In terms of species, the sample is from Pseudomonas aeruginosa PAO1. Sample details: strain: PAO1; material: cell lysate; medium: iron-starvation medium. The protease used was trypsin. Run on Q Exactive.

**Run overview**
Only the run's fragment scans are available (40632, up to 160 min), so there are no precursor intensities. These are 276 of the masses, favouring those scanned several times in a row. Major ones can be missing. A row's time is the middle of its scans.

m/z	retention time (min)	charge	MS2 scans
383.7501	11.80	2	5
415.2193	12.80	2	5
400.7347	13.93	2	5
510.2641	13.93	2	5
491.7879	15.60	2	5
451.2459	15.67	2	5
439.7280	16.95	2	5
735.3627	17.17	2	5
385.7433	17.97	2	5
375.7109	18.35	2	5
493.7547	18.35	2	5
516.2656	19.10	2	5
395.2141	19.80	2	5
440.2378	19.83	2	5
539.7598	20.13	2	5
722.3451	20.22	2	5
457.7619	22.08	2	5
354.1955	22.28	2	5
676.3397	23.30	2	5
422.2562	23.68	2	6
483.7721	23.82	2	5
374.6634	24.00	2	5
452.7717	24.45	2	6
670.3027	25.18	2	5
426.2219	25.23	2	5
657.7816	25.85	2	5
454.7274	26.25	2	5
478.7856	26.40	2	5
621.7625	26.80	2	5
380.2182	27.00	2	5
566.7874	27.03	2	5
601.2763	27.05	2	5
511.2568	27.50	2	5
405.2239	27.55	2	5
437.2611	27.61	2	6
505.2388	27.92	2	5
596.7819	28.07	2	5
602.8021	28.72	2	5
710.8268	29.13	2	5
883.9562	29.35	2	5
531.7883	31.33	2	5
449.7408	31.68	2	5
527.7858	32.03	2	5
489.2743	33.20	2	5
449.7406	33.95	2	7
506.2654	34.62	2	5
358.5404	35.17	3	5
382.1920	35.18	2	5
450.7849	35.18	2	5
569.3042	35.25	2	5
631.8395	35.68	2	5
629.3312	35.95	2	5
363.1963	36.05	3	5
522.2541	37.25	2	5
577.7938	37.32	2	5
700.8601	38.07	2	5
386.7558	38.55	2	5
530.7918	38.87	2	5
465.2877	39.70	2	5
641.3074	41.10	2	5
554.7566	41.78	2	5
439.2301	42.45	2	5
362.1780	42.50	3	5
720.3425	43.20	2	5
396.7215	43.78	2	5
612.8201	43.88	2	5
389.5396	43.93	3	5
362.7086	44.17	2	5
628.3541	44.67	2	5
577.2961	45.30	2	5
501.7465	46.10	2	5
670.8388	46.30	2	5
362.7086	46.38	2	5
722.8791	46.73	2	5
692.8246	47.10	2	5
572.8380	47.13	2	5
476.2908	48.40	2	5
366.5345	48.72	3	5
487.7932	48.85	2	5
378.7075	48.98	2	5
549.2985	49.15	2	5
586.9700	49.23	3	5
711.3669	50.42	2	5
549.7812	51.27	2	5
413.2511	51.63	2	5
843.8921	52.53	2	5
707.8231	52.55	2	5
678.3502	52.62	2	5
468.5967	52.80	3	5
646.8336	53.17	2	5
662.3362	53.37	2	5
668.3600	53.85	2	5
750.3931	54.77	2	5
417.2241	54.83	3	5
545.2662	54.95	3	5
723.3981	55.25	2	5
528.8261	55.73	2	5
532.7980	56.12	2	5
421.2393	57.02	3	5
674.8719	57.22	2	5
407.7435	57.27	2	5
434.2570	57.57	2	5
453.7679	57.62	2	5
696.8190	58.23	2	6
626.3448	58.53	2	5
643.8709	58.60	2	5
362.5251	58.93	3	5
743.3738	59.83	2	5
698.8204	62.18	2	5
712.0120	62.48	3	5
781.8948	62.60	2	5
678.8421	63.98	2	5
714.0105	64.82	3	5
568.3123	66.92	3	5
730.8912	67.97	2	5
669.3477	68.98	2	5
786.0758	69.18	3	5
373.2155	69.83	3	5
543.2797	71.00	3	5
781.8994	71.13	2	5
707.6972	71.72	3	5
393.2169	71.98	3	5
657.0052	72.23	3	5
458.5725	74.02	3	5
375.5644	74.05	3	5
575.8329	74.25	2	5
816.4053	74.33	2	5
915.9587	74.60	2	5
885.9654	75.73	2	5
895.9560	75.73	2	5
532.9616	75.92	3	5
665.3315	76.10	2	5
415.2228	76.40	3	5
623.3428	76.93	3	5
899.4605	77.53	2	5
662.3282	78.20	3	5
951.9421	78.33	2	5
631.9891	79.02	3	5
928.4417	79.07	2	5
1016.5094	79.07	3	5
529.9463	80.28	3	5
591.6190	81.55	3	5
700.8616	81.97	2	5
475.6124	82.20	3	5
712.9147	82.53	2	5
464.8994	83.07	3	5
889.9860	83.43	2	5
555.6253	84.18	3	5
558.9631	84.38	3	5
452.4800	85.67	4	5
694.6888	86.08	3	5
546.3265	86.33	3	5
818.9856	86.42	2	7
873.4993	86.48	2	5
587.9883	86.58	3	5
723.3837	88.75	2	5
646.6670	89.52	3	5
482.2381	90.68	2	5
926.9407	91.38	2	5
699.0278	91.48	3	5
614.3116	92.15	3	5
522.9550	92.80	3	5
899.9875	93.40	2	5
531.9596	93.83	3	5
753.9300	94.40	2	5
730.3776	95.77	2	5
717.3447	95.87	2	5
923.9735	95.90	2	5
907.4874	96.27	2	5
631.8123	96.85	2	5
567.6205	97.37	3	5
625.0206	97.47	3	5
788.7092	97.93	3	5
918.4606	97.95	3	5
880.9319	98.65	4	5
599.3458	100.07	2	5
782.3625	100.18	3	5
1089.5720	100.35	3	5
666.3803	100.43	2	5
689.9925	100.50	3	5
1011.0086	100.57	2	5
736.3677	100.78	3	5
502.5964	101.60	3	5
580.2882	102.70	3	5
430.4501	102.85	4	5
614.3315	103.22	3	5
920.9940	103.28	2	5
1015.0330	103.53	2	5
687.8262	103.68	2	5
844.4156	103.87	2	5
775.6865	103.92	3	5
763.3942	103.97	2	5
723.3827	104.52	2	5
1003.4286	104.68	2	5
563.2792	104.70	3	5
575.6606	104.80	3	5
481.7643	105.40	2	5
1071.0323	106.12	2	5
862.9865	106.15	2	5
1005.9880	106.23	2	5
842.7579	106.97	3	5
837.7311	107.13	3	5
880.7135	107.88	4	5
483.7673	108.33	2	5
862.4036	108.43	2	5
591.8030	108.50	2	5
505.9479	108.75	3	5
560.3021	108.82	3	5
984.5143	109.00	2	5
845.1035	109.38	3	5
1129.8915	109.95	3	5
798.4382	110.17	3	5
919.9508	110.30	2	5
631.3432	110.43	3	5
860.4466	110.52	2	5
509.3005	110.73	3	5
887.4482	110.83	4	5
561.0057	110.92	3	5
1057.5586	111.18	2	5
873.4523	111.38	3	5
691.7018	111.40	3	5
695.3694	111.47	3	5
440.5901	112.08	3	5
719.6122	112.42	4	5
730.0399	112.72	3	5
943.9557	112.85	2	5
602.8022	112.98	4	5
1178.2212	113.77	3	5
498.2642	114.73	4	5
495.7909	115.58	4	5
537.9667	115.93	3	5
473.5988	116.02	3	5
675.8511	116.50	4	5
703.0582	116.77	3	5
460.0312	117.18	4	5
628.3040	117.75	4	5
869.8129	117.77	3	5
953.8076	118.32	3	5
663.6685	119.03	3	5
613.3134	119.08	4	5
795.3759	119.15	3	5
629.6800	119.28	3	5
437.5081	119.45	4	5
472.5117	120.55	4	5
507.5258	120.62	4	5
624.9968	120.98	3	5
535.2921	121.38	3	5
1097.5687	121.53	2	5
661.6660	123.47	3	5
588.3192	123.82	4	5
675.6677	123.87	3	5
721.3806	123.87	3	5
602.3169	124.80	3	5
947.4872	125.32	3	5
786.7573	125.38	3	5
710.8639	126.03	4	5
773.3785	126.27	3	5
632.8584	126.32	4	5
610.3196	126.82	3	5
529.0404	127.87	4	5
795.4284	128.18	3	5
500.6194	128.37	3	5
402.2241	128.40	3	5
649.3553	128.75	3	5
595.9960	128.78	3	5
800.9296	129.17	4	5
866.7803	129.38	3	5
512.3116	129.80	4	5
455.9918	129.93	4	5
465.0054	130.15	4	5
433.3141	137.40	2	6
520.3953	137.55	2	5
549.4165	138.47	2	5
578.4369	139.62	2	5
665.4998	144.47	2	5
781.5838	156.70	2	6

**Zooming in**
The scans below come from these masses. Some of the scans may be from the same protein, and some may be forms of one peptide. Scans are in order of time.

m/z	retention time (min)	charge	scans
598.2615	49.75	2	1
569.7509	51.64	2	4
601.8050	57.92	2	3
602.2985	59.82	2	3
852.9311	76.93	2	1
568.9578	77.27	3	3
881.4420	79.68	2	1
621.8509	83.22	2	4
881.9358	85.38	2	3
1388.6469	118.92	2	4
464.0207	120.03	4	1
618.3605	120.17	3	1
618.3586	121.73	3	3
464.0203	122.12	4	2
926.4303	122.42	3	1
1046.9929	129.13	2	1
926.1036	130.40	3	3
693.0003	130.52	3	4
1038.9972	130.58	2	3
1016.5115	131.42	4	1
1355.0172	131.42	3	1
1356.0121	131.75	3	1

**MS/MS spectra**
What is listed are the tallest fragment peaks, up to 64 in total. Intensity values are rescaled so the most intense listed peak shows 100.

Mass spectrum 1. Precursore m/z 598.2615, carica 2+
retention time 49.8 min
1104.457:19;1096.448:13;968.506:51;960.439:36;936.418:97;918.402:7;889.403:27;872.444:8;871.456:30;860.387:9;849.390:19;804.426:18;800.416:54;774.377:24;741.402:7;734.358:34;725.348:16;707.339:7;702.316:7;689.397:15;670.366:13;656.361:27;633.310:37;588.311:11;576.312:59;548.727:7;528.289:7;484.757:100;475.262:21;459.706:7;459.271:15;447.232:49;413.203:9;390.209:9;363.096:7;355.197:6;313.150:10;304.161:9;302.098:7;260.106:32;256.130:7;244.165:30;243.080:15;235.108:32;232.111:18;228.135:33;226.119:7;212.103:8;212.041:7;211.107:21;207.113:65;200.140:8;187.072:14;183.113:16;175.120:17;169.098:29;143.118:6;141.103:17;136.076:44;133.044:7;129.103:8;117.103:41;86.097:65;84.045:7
Call: VC(cam)SDTWGGSAR
ID confidence: very high, 99%
Fragment ions: imm(C(cam)) (133.044), y1 (175.120), a2 (232.111), b2 (260.106), int(C(cam)SD) (363.096), y4 (390.209), y5 (447.232), y9-H2O^2+ (459.706), y10^2+ (548.727), y6 (633.310), y7 (734.358), y8 (849.390), y9-H2O (918.402), y9 (936.418), y10 (1096.448)
Looks chimeric with: GATRGDGSTGEDITSNVR (3+, m/z 598.29): y4 (475.262), y5 (576.312), y6 (689.397), b8 (702.316), y7 (804.426), b10 (860.387), b12 (1104.457)

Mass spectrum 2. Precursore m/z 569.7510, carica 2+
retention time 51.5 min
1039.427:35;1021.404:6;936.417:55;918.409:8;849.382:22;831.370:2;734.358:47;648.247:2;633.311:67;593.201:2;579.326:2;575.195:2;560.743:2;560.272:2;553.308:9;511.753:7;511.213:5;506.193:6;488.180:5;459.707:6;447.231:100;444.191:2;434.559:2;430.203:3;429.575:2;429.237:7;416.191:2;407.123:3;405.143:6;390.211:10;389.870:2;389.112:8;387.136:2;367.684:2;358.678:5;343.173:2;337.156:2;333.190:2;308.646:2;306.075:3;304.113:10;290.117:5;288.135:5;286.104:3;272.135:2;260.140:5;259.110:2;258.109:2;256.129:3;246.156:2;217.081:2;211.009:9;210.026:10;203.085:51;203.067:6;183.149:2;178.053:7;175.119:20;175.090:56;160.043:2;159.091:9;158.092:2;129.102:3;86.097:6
Compared with scan 1, the neutral mass is about 57.02 Da lighter. Recurring here: that scan's y1, y4, y5, y6, y7, y8 and y9. Shifted by that mass: scan 1's b2 to 203.085, y10 to 1039.427.
Call: VCSDTWGGSAR
ID confidence: very high, 99%
Fragment ions: y1-NH3 (158.092), imm(W) (159.091), a2 (175.090), y1 (175.119), int(SD) (203.067), b2 (203.085), int(DT) (217.081), y2 (246.156), int(TW-CO) (260.140), int(SDT-H2O) (286.104), int(TW) (288.135), b3 (290.117), int(SDT) (304.113), int(CSD) (306.075), y6-NH3^2+ (308.646), y3 (333.190), y7-H2O^2+ (358.678), y7^2+ (367.684), b4-H2O (387.136), y4 (390.211), b4 (405.143), int(CSDT) (407.123), y8-H2O^2+ (416.191), y5-NH3 (430.203), y5 (447.231), y9-H2O^2+ (459.707), b5-H2O (488.180), b5 (506.193), y10-H2O^2+ (511.213), parent-H2O^2+ (560.743), y6 (633.311), y7 (734.358), y8-H2O (831.370), y8 (849.382), y9-H2O (918.409), y9 (936.417), y10 (1039.427)

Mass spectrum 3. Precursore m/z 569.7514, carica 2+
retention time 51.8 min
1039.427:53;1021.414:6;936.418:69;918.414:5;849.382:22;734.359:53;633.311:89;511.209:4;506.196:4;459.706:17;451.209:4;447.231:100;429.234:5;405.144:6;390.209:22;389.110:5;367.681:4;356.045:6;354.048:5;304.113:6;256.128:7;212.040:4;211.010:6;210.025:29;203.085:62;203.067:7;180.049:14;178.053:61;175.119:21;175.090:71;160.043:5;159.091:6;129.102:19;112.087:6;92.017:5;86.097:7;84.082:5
The same precursor as scan 2 and at about the same time. Recurring here: scan 2's y4, y5, y6, y7, y7^2+, y8, y9 and y10.
Call: VCSDTWGGSAR
ID confidence: very high, 99%
Fragment ions: imm(R-NH3) (112.087), imm(W) (159.091), a2 (175.090), y1 (175.119), int(SD) (203.067), b2 (203.085), int(SDT) (304.113), y7^2+ (367.681), y4 (390.209), b4 (405.144), y5 (447.231), y9-H2O^2+ (459.706), b5 (506.196), y10-H2O^2+ (511.209), y6 (633.311), y7 (734.359), y8 (849.382), y9-H2O (918.414), y9 (936.418), y10-H2O (1021.414), y10 (1039.427)

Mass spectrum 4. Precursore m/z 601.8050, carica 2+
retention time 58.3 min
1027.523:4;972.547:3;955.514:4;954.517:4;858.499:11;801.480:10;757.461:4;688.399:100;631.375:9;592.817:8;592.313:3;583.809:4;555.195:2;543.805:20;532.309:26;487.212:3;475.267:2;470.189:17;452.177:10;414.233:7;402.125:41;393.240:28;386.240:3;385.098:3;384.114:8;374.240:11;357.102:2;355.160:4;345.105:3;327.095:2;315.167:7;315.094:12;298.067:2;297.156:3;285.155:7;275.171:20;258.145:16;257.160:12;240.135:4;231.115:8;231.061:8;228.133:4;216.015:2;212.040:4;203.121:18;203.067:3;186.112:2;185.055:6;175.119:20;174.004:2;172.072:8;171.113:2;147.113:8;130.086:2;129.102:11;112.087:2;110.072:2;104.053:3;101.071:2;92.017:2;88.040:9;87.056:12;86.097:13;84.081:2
Call: DDNGIGVSAVQK
ID confidence: very high, 99%
Fragment ions: imm(K-NH3) (84.081), imm(L/I) (86.097), imm(N) (87.056), a1 (88.040), imm(Q) (101.071), y1-H2O (129.102), y1-NH3 (130.086), y1 (147.113), int(GI) (171.113), int(NG) (172.072), a2 (203.067), int(VQ) (228.133), b2 (231.061), y2-H2O (257.160), y2-NH3 (258.145), y2 (275.171), int(NGI) (285.155), int(GVSA) (315.167), b3-H2O (327.095), b3 (345.105), y3 (374.240), b4-H2O (384.114), b4-NH3 (385.098), b4 (402.125), y5 (532.309), y6 (631.375), y7 (688.399), y8 (801.480), y9 (858.499), y10-NH3 (955.514), y10 (972.547)

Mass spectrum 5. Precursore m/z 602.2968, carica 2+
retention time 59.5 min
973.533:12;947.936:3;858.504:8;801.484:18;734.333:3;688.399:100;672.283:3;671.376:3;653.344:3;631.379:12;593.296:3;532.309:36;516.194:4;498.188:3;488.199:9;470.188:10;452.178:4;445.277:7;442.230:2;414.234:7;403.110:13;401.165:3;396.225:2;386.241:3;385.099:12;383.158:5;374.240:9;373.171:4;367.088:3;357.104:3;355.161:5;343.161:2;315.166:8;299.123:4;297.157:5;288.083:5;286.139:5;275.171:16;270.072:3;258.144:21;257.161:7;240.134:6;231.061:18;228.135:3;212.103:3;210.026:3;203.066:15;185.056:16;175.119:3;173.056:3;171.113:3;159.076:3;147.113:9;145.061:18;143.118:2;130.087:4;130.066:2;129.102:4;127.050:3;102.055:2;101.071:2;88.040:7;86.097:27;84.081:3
Against scan 4, this peptide measures about 0.98 Da heavier. The peaks in common include scan 4's y1, y2, y3, y5, y6, y7, y8 and y9. Shifted by that mass: that scan's b4 to 403.110, y10 to 973.533.
Call: DDN(deam)GIGVSAVQK
ID confidence: very high, 99%
Fragment ions: imm(K-NH3) (84.081), imm(L/I) (86.097), a1 (88.040), imm(Q) (101.071), y1-H2O (129.102), y1-NH3 (130.087), int(GI-CO) (143.118), int(N(deam)G-CO) (145.061), y1 (147.113), int(SA) (159.076), int(GI) (171.113), int(N(deam)G) (173.056), a2 (203.066), int(VQ) (228.135), b2 (231.061), y2-H2O (257.161), y2-NH3 (258.144), y2 (275.171), int(N(deam)GI) (286.139), int(DN(deam)G) (288.083), int(GVSA) (315.166), int(N(deam)GIG) (343.161), y3 (374.240), b4-H2O (385.099), int(DN(deam)GI) (401.165), b4 (403.110), y4 (445.277), a5 (488.199), b5-H2O (498.188), b5 (516.194), y5 (532.309), parent-H2O^2+ (593.296), y6 (631.379), y7-NH3 (671.376), b7 (672.283), y7 (688.399), y8 (801.484), y9 (858.504), y10 (973.533)

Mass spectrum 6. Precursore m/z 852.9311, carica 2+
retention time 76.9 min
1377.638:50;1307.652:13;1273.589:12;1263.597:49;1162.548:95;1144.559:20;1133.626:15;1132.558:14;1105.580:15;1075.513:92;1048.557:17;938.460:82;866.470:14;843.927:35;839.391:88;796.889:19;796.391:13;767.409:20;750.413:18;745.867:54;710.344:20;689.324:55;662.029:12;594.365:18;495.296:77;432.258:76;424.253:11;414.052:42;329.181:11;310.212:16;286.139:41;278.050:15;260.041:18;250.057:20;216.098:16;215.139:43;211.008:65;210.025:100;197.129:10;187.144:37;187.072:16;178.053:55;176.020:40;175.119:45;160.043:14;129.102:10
Call: ITINTSHVEYDSAVR
ID confidence: very high, 99%
Fragment ions: y1 (175.119), a2 (187.144), b2-H2O (197.129), b2 (215.139), int(NT) (216.098), b3-H2O (310.212), int(TIN) (329.181), b4-H2O (424.253), y4 (432.258), y12^2+ (689.324), y6 (710.344), y13^2+ (745.867), b7 (767.409), y14^2+ (796.391), y14^2+ 13C (796.889), y7 (839.391), parent-H2O^2+ (843.927), b8 (866.470), y8 (938.460), y9 (1075.513), y10 (1162.548), y11 (1263.597), y12 (1377.638)

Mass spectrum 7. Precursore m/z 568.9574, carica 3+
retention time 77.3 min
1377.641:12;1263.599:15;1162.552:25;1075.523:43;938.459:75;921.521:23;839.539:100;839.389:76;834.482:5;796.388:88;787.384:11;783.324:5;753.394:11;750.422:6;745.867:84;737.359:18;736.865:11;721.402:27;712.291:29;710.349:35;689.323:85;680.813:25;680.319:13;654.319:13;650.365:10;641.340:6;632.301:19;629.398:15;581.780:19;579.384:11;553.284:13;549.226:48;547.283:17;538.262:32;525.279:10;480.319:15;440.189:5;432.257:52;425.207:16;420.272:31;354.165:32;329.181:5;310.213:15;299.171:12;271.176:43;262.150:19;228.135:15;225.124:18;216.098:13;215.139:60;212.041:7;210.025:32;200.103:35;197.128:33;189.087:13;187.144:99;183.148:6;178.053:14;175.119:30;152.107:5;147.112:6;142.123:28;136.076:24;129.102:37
The same neutral mass as scan 6, in a different charge state and at about the same time. Shared peaks include that scan's y8, y9, y10, y11, y12, y12^2+, y13^2+ and y14^2+.
Call: ITINTSHVEYDSAVR
ID confidence: very high, 99%
Fragment ions: imm(Y) (136.076), y1 (175.119), a2 (187.144), int(TS) (189.087), b2-H2O (197.128), b2 (215.139), int(NT) (216.098), int(IN) (228.135), b3-H2O (310.213), int(TIN) (329.181), y4 (432.257), int(NTSH) (440.189), y9^2+ (538.262), y5 (547.283), y10^2+ (581.780), y11^2+ (632.301), y12-H2O^2+ (680.319), y12^2+ (689.323), y6 (710.349), y13-H2O^2+ (736.865), y13-NH3^2+ (737.359), y13^2+ (745.867), y14-H2O^2+ (787.384), y14^2+ (796.388), y7 (839.389), y8 (938.459), y9 (1075.523), y10 (1162.552), y11 (1263.599), y12 (1377.641)

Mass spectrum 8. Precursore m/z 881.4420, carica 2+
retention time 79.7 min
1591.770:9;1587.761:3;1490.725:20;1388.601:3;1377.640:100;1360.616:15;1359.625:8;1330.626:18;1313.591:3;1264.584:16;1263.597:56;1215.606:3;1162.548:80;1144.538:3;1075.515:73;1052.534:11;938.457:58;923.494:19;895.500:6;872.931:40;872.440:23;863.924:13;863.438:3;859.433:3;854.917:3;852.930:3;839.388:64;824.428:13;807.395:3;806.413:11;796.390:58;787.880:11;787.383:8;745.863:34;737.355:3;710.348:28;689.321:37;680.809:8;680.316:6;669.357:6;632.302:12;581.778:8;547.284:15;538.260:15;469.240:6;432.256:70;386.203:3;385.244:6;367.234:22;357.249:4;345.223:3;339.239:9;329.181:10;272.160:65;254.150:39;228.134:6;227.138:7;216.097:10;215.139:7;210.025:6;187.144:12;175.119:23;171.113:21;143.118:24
Compared with scan 7, this peptide measures about 57.02 Da heavier. The peaks in common include that scan's y10, y10^2+, y11, y11^2+, y12, y12^2+, y13^2+ and y14^2+. Moved by the same mass: scan 7's b2 to 272.160 (b3 here).
Call: GITINTSHVEYDSAVR
ID confidence: very high, 99%
Fragment ions: a2 (143.118), b2 (171.113), y1 (175.119), int(IT-CO) (187.144), int(IT) (215.139), int(NT) (216.097), int(IN) (228.134), b3-H2O (254.150), b3 (272.160), int(TIN) (329.181), y3 (345.223), a4 (357.249), b4-H2O (367.234), b4 (385.244), y4 (432.256), y9^2+ (538.260), y5 (547.284), y10^2+ (581.778), y11^2+ (632.302), b7-H2O (669.357), y12-H2O^2+ (680.316), y12-NH3^2+ (680.809), y12^2+ (689.321), y6 (710.348), y13-NH3^2+ (737.355), y13^2+ (745.863), y14-H2O^2+ (787.383), y14-NH3^2+ (787.880), y14^2+ (796.390), b8-H2O (806.413), b8-NH3 (807.395), b8 (824.428), y7 (839.388), y15^2+ (852.930), parent-H2O^2+ (872.440), parent-NH3^2+ (872.931), a9 (895.500), b9 (923.494), y8 (938.457), b10 (1052.534), y9 (1075.515), y10-H2O (1144.538), y10 (1162.548), b11 (1215.606), y11 (1263.597), b12-NH3 (1313.591), b12 (1330.626), y12-H2O (1359.625), y12-NH3 (1360.616), y12 (1377.640), y13 (1490.725), b15 (1587.761), y14 (1591.770)

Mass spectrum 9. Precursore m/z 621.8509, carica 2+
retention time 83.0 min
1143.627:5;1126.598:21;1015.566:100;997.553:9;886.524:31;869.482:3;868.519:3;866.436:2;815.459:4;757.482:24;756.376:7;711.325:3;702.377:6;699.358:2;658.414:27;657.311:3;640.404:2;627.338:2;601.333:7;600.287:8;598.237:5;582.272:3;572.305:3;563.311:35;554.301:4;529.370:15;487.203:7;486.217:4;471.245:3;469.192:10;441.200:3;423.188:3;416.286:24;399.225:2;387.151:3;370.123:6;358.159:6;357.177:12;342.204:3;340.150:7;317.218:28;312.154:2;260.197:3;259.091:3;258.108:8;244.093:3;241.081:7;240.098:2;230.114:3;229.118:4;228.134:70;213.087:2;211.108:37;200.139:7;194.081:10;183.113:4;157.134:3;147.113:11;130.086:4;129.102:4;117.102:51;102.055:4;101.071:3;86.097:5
Call: VQEEVEIVGIK
ID confidence: very high, 99%
Fragment ions: imm(L/I) (86.097), imm(Q) (101.071), imm(E) (102.055), y1-H2O (129.102), y1-NH3 (130.086), y1 (147.113), a2 (200.139), b2-NH3 (211.108), b2 (228.134), int(EV) (229.118), int(QE-CO) (230.114), int(QE-H2O) (240.098), int(EE-H2O) (241.081), int(QE) (258.108), int(EE) (259.091), y2 (260.197), y3 (317.218), b3-NH3 (340.150), int(VEI) (342.204), b3 (357.177), int(EEV) (358.159), int(QEE) (387.151), int(EIVG) (399.225), y4 (416.286), b4-NH3 (469.192), int(EVEI) (471.245), b4 (486.217), int(EEVE) (487.203), y5 (529.370), y10-H2O^2+ (563.311), y6-H2O (640.404), y6 (658.414), y7 (757.482), y8-H2O (868.519), y8 (886.524), y9-H2O (997.553), y9 (1015.566), y10-NH3 (1126.598), y10 (1143.627)

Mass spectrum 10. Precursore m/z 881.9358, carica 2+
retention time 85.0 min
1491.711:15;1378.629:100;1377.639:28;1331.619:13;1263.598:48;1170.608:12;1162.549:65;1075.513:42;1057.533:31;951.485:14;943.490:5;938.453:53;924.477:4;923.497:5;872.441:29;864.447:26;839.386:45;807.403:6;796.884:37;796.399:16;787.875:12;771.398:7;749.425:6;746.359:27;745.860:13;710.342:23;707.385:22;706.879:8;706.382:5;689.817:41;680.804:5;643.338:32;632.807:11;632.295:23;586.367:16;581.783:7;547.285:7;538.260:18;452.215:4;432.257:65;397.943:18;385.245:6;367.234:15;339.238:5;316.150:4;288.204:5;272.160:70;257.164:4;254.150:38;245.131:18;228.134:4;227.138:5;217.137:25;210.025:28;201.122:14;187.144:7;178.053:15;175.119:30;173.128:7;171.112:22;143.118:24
Relative to scan 8, this peptide measures about 0.99 Da heavier. The peaks in common include scan 8's y7, y8, y9, y9^2+, y10, y10^2+, y11 and y11^2+. Moved by the same mass, divided by the ion's charge: scan 8's b9 to 924.477, b12 to 1331.619, y12 to 1378.629, y12^2+ to 689.817, y13 to 1491.711.
Call: GITIN(deam)TSHVEYDSAVR
ID confidence: very high, 99%
Fragment ions: a2 (143.118), b2 (171.112), y1 (175.119), b3-H2O (254.150), y2-NH3 (257.164), b3 (272.160), b4-H2O (367.234), b4 (385.245), y4 (432.257), y9^2+ (538.260), y5 (547.285), y10^2+ (581.783), y11^2+ (632.295), y12-H2O^2+ (680.804), y12^2+ (689.817), y6 (710.342), y13^2+ (746.359), y14-H2O^2+ (787.875), y14^2+ (796.884), b8-H2O (807.403), y7 (839.386), b9 (924.477), y8 (938.453), y9 (1075.513), y10 (1162.549), y11 (1263.598), b12 (1331.619), y12 (1378.629), y13 (1491.711)

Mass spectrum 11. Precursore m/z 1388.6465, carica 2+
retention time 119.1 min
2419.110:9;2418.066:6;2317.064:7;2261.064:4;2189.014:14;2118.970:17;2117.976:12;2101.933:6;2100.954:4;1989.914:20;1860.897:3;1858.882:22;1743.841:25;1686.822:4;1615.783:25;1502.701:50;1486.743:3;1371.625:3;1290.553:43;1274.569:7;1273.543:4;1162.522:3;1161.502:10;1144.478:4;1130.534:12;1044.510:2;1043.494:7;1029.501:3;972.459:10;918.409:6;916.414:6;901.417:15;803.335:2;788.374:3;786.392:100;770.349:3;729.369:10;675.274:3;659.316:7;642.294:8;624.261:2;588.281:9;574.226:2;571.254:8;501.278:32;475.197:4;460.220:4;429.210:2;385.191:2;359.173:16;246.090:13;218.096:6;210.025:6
Call: NMITGAAQMDGAILVC(cam)SAADGPMPQTR
ID confidence: very high, 99%
Fragment ions: a2 (218.096), b2 (246.090), b3 (359.173), b4 (460.220), y4 (501.278), b6-NH3 (571.254), b6 (588.281), b7-NH3 (642.294), b7 (659.316), y6 (729.369), b8-NH3 (770.349), y7 (786.392), y8 (901.417), b9 (918.409), y9 (972.459), y10 (1043.494), y11 (1130.534), b12-NH3 (1144.478), b12 (1161.502), y12-NH3 (1273.543), b13 (1274.569), y12 (1290.553), y13-H2O (1371.625), b15 (1486.743), y14 (1502.701), y15 (1615.783), y16 (1686.822), y17 (1743.841), y18 (1858.882), y19 (1989.914), y20-NH3 (2100.954), y20 (2117.976), y20 13C (2118.970), y21 (2189.014), y23 (2317.064)

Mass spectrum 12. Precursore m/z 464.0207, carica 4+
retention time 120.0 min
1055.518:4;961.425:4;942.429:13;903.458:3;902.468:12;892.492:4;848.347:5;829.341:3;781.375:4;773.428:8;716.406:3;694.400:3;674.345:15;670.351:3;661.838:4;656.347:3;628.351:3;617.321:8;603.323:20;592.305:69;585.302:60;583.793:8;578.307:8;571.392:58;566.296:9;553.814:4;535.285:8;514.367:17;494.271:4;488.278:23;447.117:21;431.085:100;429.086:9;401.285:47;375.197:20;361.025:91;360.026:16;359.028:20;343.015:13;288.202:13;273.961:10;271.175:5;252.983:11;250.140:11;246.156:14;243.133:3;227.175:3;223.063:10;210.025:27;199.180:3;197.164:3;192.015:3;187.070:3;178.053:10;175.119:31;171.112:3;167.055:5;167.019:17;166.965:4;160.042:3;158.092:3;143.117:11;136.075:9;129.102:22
Call: KLLDEGRAGENVGILLR
ID confidence: high, 90%
Fragment ions: y1-NH3 (158.092), y1 (175.119), y2-NH3 (271.175), y2 (288.202), y3 (401.285), y4 (514.367), b10^2+ (535.285), y5 (571.392), b11-NH3^2+ (583.793), b11^2+ (592.305), b13-NH3^2+ (661.838), b13^2+ (670.351)

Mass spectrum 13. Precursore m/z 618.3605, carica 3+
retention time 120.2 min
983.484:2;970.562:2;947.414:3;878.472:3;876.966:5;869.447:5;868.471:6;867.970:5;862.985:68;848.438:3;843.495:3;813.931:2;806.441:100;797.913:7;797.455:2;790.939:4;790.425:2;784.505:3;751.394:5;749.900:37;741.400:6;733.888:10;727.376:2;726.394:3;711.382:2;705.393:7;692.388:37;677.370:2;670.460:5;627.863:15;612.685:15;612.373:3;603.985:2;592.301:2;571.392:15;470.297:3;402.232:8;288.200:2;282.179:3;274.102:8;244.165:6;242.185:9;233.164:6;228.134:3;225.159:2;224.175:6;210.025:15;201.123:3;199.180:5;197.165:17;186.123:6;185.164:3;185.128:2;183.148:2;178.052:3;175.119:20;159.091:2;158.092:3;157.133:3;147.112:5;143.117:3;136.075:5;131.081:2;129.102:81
Same neutral mass as scan 12, at another charge and at about the same time. Recurring here: scan 12's b11^2+, y1, y2 and y5.
Call: KLLDEGRAGENVGILLR
ID confidence: very high, 99%
Fragment ions: y1-NH3 (158.092), y1 (175.119), b2-H2O (224.175), b2-NH3 (225.159), b2 (242.185), y2 (288.200), b4 (470.297), y5 (571.392), b11^2+ (592.301), parent-NH3^3+ (612.685), y12^2+ (627.863), y6 (670.460), y13^2+ (692.388), y14^2+ (749.900), y7 (784.505), y15^2+ (806.441), y16^2+ (862.985), y9 (970.562)

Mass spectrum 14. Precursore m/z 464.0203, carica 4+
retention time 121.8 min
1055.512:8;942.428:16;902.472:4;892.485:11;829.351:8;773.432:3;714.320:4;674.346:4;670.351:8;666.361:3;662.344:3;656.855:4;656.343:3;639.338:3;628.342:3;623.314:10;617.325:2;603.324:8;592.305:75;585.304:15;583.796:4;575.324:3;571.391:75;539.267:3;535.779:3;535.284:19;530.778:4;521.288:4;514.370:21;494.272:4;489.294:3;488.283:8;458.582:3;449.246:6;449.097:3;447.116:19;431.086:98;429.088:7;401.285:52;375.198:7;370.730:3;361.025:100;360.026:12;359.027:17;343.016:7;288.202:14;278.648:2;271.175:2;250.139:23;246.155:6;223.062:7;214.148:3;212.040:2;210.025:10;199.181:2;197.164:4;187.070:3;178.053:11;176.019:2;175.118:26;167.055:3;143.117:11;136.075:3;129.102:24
Same precursor as scan 12, but 2 min later. Shared peaks include that scan's b10^2+, b11^2+, b13^2+, y1, y2, y3, y4 and y5.
Call: KLLDEGRAGENVGILLR
ID confidence: high, 90%
Fragment ions: y1 (175.118), y2-NH3 (271.175), y2 (288.202), y3 (401.285), y4 (514.370), b10^2+ (535.284), y5 (571.391), b11-NH3^2+ (583.796), b11^2+ (592.305), b6-NH3 (639.338), b13^2+ (670.351)

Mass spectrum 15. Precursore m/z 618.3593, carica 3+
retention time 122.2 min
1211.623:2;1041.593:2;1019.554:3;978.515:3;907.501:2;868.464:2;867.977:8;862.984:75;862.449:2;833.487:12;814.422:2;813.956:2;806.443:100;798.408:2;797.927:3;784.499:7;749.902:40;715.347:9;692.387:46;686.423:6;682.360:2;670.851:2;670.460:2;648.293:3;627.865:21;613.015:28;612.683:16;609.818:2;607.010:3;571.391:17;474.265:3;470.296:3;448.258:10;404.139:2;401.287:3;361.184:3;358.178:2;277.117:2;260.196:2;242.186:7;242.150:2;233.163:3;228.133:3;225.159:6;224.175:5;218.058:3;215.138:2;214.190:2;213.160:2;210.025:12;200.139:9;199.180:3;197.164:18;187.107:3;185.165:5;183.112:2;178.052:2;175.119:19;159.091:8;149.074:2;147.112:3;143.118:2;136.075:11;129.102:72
The same neutral mass as scan 12, at another charge, but 2 min later. The peaks in common include that scan's y1, y3 and y5.
Call: KLLDEGRAGENVGILLR
ID confidence: very high, 99%
Fragment ions: y1 (175.119), a2 (214.190), b2-H2O (224.175), b2-NH3 (225.159), b2 (242.186), y3 (401.287), b4 (470.296), y5 (571.391), parent-NH3^3+ (612.683), parent-NH3^3+ 13C (613.015), y12^2+ (627.865), y6 (670.460), y13^2+ (692.387), y14^2+ (749.902), y7 (784.499), y15-NH3^2+ (797.927), y15^2+ (806.443), y16^2+ (862.984)

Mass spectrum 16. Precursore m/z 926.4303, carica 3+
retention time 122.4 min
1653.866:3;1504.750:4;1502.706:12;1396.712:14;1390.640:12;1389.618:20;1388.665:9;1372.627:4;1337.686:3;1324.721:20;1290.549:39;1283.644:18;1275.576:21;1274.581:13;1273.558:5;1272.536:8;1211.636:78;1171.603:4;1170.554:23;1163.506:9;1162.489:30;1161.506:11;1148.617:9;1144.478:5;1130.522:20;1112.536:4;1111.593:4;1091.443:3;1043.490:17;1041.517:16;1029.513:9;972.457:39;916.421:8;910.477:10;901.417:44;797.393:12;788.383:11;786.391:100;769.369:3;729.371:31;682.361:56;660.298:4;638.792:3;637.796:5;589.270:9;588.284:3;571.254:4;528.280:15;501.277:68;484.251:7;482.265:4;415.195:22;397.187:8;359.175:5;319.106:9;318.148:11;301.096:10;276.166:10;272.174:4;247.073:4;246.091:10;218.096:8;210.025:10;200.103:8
Call: N(deam)MITGAAQMDGAILVC(cam)SAADGPMPQTR
ID confidence: low, 40%
Fragment ions: int(AQ) (200.103), b2 (247.073), y2 (276.166), int(C(cam)SA-H2O) (301.096), int(C(cam)SA) (319.106), y4-NH3 (484.251), y4 (501.277), b6-H2O (571.254), b6 (589.270), b7 (660.298), y6 (729.371), y7-NH3 (769.369), y7 (786.391), y8 (901.417), y9 (972.457), y10 (1043.490), b11 (1091.443), y11 (1130.522), b12-H2O (1144.478), b12 (1162.489), y12-H2O (1272.536), b13 (1275.576), y12 (1290.549), b14 (1388.665), y13 (1389.618), y14 (1502.706)

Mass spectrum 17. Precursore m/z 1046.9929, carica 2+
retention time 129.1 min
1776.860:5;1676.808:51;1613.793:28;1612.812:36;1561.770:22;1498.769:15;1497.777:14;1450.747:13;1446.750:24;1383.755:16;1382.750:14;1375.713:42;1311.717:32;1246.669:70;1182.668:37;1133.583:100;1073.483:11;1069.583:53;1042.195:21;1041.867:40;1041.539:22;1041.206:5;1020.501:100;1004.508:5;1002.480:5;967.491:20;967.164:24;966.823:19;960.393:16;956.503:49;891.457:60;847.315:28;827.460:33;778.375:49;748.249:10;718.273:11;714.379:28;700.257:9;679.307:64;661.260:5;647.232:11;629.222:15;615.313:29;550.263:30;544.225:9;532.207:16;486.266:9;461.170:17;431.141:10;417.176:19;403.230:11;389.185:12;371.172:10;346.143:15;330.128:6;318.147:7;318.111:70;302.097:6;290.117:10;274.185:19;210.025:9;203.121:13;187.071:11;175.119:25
Call: ADMVDDAELLELVEM(ox)EVR
ID confidence: very high, 99%
Fragment ions: y1 (175.119), b2 (187.071), y2 (274.185), a3 (290.117), int(DDA) (302.097), b3 (318.111), int(VDD) (330.128), int(DMV) (346.143), a4 (389.185), y3 (403.230), b4 (417.176), int(DDAE) (431.141), int(DMVD) (461.170), y4-CH4SO (486.266), b5 (532.207), y4 (550.263), y5-CH4SO (615.313), b6-H2O (629.222), b6 (647.232), y5 (679.307), b7-H2O (700.257), y6-CH4SO (714.379), b7 (718.273), y6 (778.375), y7-CH4SO (827.460), b8 (847.315), y7 (891.457), y8-CH4SO (956.503), b9 (960.393), y8-H2O (1002.480), y8 (1020.501), y9-CH4SO (1069.583), b10 (1073.483), y9 (1133.583), y10-CH4SO (1182.668), y10 (1246.669), y11-CH4SO (1311.717), y11 (1375.713), y12-CH4SO (1382.750), y12-CH4SO 13C (1383.755), y12 (1446.750), y13-CH4SO (1497.777), y13-CH4SO 13C (1498.769), y13 (1561.770), y14-CH4SO (1612.812), y14 (1676.808)

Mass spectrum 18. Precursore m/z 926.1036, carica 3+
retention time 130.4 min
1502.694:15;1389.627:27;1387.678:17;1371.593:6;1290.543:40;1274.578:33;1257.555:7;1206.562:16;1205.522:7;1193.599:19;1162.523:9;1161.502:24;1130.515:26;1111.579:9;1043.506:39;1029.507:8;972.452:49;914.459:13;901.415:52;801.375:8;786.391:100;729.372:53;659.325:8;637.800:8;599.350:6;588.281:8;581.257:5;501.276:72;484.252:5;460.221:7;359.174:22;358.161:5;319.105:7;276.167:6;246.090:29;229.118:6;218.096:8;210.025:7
The same neutral mass as scan 11, at another charge, but 11 min later. Shared peaks include scan 11's y6, y7, y8, y9, y10, y11, y12 and y14.
Call: NMITGAAQMDGAILVC(cam)SAADGPMPQTR
ID confidence: very high, 99%
Fragment ions: a2 (218.096), b2 (246.090), y2 (276.167), int(C(cam)SA) (319.105), b3 (359.174), b4 (460.221), y4-NH3 (484.252), y4 (501.276), b6 (588.281), b7 (659.325), y6 (729.372), y7 (786.391), y8 (901.415), y9 (972.452), y10 (1043.506), y11 (1130.515), b12 (1161.502), b13-NH3 (1257.555), b13 (1274.578), y12 (1290.543), y13-H2O (1371.593), b14 (1387.678), y13 (1389.627), y14 (1502.694)

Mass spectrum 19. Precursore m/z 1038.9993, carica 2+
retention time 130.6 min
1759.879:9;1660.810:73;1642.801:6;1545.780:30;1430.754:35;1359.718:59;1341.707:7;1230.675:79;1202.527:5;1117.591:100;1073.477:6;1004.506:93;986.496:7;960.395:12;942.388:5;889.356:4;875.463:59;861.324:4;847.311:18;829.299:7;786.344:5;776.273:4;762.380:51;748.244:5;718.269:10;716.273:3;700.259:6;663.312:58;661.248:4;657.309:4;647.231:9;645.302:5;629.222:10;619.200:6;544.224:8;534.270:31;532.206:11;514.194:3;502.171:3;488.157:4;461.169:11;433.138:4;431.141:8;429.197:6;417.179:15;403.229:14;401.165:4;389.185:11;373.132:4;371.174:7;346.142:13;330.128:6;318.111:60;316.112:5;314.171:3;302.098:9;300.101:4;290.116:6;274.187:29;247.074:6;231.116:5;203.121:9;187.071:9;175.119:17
Compared with scan 17, the neutral mass is about 15.99 Da lighter. Shared peaks include scan 17's b6, b7, b8, b9, b10, y1, y2 and y3. Shifted by that mass: scan 17's y4 to 534.270, y5 to 663.312, y6 to 762.380, y7 to 875.463, y8 to 1004.506.
Call: ADMVDDAELLELVEMEVR
ID confidence: very high, 99%
Fragment ions: y1 (175.119), b2 (187.071), int(MV-CO) (203.121), int(MV) (231.116), int(DM) (247.074), y2 (274.187), a3 (290.116), b3-H2O (300.101), int(DDA) (302.098), int(AEL) (314.171), int(DAE) (316.112), b3 (318.111), int(VDD) (330.128), int(DMV) (346.142), a4 (389.185), int(VDDA) (401.165), y3 (403.229), b4 (417.179), int(DAEL) (429.197), int(DDAE) (431.141), int(DMVD) (461.169), b5-H2O (514.194), b5 (532.206), y4 (534.270), b6-H2O (629.222), y5-H2O (645.302), b6 (647.231), y5 (663.312), b7-H2O (700.259), b7 (718.269), y6 (762.380), b8-H2O (829.299), b8 (847.311), y7 (875.463), b9-H2O (942.388), b9 (960.395), y8-H2O (986.496), y8 (1004.506), b10 (1073.477), y9 (1117.591), b11 (1202.527), y10 (1230.675), y11-H2O (1341.707), y11 (1359.718), y12 (1430.754), y13 (1545.780), y14-H2O (1642.801), y14 (1660.810), y15 (1759.879)

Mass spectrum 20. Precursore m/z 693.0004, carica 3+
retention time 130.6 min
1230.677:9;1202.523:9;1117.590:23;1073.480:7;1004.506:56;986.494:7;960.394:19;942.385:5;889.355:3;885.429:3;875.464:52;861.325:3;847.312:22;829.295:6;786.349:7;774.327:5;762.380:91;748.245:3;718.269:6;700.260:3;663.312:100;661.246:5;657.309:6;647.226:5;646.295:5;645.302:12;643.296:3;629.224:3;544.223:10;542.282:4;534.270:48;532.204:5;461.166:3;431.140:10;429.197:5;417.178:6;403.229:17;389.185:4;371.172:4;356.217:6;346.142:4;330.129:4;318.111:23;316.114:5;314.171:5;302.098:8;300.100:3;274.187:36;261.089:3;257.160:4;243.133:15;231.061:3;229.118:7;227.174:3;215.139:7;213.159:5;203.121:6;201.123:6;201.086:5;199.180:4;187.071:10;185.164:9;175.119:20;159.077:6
Same neutral mass as scan 19, in a different charge state and at about the same time. The peaks in common include that scan's y3, y4, y5, y6, y7, y8, y9 and y10.
Call: ADMVDDAELLELVEMEVR
ID confidence: very high, 99%
Fragment ions: a2 (159.077), y1 (175.119), int(LV-CO) (185.164), b2 (187.071), int(LL-CO) (199.180), int(AE) (201.086), int(VE-CO) (201.123), int(LV) (213.159), int(EL-CO) (215.139), int(LL) (227.174), int(VE) (229.118), int(DD) (231.061), int(EL) (243.133), y2-NH3 (257.160), int(EM) (261.089), y2 (274.187), b3-H2O (300.100), int(DDA) (302.098), int(AEL) (314.171), int(DAE) (316.114), b3 (318.111), int(VDD) (330.129), int(DMV) (346.142), int(ELL) (356.217), a4 (389.185), y3 (403.229), b4 (417.178), int(DAEL) (429.197), int(DDAE) (431.140), int(DMVD) (461.166), b5 (532.204), y4 (534.270), b6-H2O (629.224), y5-H2O (645.302), b6 (647.226), y5 (663.312), b7-H2O (700.260), b7 (718.269), y6 (762.380), b8-H2O (829.295), b8 (847.312), y7 (875.464), b9-H2O (942.385), b9 (960.394), y8-H2O (986.494), y8 (1004.506), b10 (1073.480), y9 (1117.590), b11 (1202.523), y10 (1230.677)

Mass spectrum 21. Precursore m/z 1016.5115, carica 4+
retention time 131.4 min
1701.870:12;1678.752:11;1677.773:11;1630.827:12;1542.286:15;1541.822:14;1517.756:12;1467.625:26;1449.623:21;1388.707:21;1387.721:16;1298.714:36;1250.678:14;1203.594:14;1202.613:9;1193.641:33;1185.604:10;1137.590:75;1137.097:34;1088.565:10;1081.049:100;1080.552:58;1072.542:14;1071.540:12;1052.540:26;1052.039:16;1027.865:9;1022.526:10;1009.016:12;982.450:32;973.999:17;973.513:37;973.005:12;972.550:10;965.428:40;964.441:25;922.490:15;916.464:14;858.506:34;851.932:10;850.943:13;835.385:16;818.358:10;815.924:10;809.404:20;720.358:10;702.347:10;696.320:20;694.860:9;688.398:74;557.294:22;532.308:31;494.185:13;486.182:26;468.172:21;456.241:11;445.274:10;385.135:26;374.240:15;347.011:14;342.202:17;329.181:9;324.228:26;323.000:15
Relative to scan 4, this peptide measures about 2860.42 Da heavier. The peaks in common include that scan's y3, y5, y7, y9 and y10.
Call: DLLNTYDFPGDDTPIIIGSALMALEGKDDNGIGVSAVQK
ID confidence: very high, 99%
Fragment ions: int(PII) (324.228), int(LNT) (329.181), b3 (342.202), y3 (374.240), int(PGDD) (385.135), y4 (445.274), b4 (456.241), int(PGDDT) (486.182), int(NTYD) (494.185), y5 (532.308), b5 (557.294), y7 (688.398), b6-H2O (702.347), b6 (720.358), b7-NH3 (818.358), b7 (835.385), y17^2+ (850.943), y9 (858.506), y18^2+ (916.464), b8-H2O (964.441), b8-NH3 (965.428), y10 (972.550), y19^2+ (973.005), b8 (982.450), y31^3+ (1027.865), y21^2+ (1052.039), y21^2+ 13C (1052.540), y22-H2O^2+ (1071.540), y22^2+ (1080.552), y22^2+ 13C (1081.049), y23^2+ (1137.097), y23^2+ 13C (1137.590), y24^2+ (1193.641), y12 (1202.613), y26^2+ (1298.714), y14 (1387.721), b13-H2O (1449.623), b13 (1467.625), b15 (1677.773)

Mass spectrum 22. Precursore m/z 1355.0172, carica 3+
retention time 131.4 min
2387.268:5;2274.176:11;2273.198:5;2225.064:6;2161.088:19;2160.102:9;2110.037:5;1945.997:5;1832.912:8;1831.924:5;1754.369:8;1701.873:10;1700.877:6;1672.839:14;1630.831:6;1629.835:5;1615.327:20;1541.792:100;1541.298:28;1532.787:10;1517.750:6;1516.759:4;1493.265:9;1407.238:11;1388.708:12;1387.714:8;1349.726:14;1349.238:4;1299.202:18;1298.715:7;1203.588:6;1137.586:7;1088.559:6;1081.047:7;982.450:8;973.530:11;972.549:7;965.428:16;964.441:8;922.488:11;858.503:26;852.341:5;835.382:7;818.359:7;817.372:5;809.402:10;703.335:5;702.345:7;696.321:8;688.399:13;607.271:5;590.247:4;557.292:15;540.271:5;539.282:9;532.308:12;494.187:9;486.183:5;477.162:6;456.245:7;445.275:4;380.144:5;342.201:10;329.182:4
The same neutral mass as scan 21, at another charge and at about the same time. Shared peaks include that scan's b8, y4, y5, y7, y9, y10, y14 and y26^2+.
Call: DLLNTYDFPGDDTPIIIGSALMALEGKDDNGIGVSAVQK
ID confidence: very high, 99%
Fragment ions: int(LNT) (329.182), b3 (342.201), int(TYD) (380.144), y4 (445.275), b4 (456.245), int(PGDDT) (486.183), int(NTYD) (494.187), y5 (532.308), b5-H2O (539.282), b5-NH3 (540.271), b5 (557.292), y7 (688.399), b6-H2O (702.345), b6-NH3 (703.335), b7-H2O (817.372), b7-NH3 (818.359), b7 (835.382), y9 (858.503), b8-H2O (964.441), b8-NH3 (965.428), y10 (972.549), b8 (982.450), y26^2+ (1298.715), y27^2+ (1349.238), y14 (1387.714), y14 13C (1388.708), y15 (1516.759), y15 13C (1517.750), y31-NH3^2+ (1532.787), y31^2+ (1541.298), y16 (1629.835), y16 13C (1630.831), y17 (1700.877), y17 13C (1701.873), y18 (1831.924), y18 13C (1832.912), y22 (2160.102), y22 13C (2161.088), y23 (2273.198)

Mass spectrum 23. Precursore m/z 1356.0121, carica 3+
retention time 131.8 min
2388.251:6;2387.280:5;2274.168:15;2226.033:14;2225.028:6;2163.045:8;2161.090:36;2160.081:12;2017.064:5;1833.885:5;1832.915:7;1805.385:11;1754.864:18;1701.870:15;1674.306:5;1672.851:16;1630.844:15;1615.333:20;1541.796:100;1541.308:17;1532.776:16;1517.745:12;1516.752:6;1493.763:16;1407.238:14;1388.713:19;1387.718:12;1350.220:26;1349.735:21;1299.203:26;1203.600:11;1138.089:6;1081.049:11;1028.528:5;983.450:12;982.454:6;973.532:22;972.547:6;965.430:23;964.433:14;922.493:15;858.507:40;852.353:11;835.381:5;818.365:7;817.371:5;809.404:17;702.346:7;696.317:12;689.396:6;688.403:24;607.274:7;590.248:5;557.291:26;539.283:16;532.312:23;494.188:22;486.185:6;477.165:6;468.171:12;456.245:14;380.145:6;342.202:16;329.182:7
Call: DLLNTYDFPGDDTPIIIGSALMALEGKDDN(deam)GIGVSAVQK with an M+2 precursor
ID confidence: high, 90%
Fragment ions: int(LNT) (329.182), b3 (342.202), int(TYD) (380.145), b4 (456.245), int(PGDDT) (486.185), int(NTYD) (494.188), y5 (532.312), b5-H2O (539.283), b5 (557.291), y7 (688.403), b6-H2O (702.346), b7-H2O (817.371), b7-NH3 (818.365), b7 (835.381), y9 (858.507), b8-H2O (964.433), b8-NH3 (965.430), y10 (973.532), b8 (982.454), b8 13C (983.450), y22^2+ (1081.049), y12 (1203.600), y26^2+ (1299.203), y27^2+ (1349.735), y14 (1388.713), y28^2+ (1407.238), y15 (1517.745), y31-H2O^2+ (1532.776), y31^2+ (1541.796), y32^2+ (1615.333), y16 (1630.844), y33^2+ (1672.851), y17 (1701.870), y18 (1832.915), y20 (2017.064), y22 (2161.090), y23 (2274.168), y24 (2387.280)

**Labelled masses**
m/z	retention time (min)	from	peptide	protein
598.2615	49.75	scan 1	VC(cam)SDTWGGSAR	tufA
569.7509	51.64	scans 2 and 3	VCSDTWGGSAR	tufA
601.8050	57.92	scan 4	DDNGIGVSAVQK	tufA
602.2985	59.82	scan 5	DDN(deam)GIGVSAVQK	tufA
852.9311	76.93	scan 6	ITINTSHVEYDSAVR	tufA
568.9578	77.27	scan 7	ITINTSHVEYDSAVR	tufA
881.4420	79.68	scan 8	GITINTSHVEYDSAVR	tufA
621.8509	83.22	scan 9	VQEEVEIVGIK	tufA
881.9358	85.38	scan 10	GITIN(deam)TSHVEYDSAVR	tufA
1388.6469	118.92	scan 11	NMITGAAQMDGAILVC(cam)SAADGPMPQTR	tufA
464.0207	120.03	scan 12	KLLDEGRAGENVGILLR	tufA
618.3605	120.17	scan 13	KLLDEGRAGENVGILLR	tufA
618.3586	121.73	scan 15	KLLDEGRAGENVGILLR	tufA
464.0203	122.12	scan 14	KLLDEGRAGENVGILLR	tufA
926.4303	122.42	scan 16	N(deam)MITGAAQMDGAILVC(cam)SAADGPMPQTR (only a guess)	tufA, if the peptide is right
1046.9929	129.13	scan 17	ADMVDDAELLELVEM(ox)EVR	tufA
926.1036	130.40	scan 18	NMITGAAQMDGAILVC(cam)SAADGPMPQTR	tufA
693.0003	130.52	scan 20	ADMVDDAELLELVEMEVR	tufA
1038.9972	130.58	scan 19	ADMVDDAELLELVEMEVR	tufA
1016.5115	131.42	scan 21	DLLNTYDFPGDDTPIIIGSALMALEGKDDNGIGVSAVQK	tufA
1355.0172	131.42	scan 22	DLLNTYDFPGDDTPIIIGSALMALEGKDDNGIGVSAVQK	tufA
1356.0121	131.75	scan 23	DLLNTYDFPGDDTPIIIGSALMALEGKDDN(deam)GIGVSAVQK with an M+2 precursor	tufA

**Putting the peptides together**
- Scans 1, 2, 3, 4, 5, 6, 7, 8, 9, 10, 11, 12, 13, 14, 15, 17, 18, 19, 20, 21, 22 and 23: 9 peptides of Elongation factor Tu (tufA, P09591). These scans cover residues 35-45, 60-75, 91-117, 138-194, 242-252 and 267-283 of its 397 residues. Scan 16 may belong here too.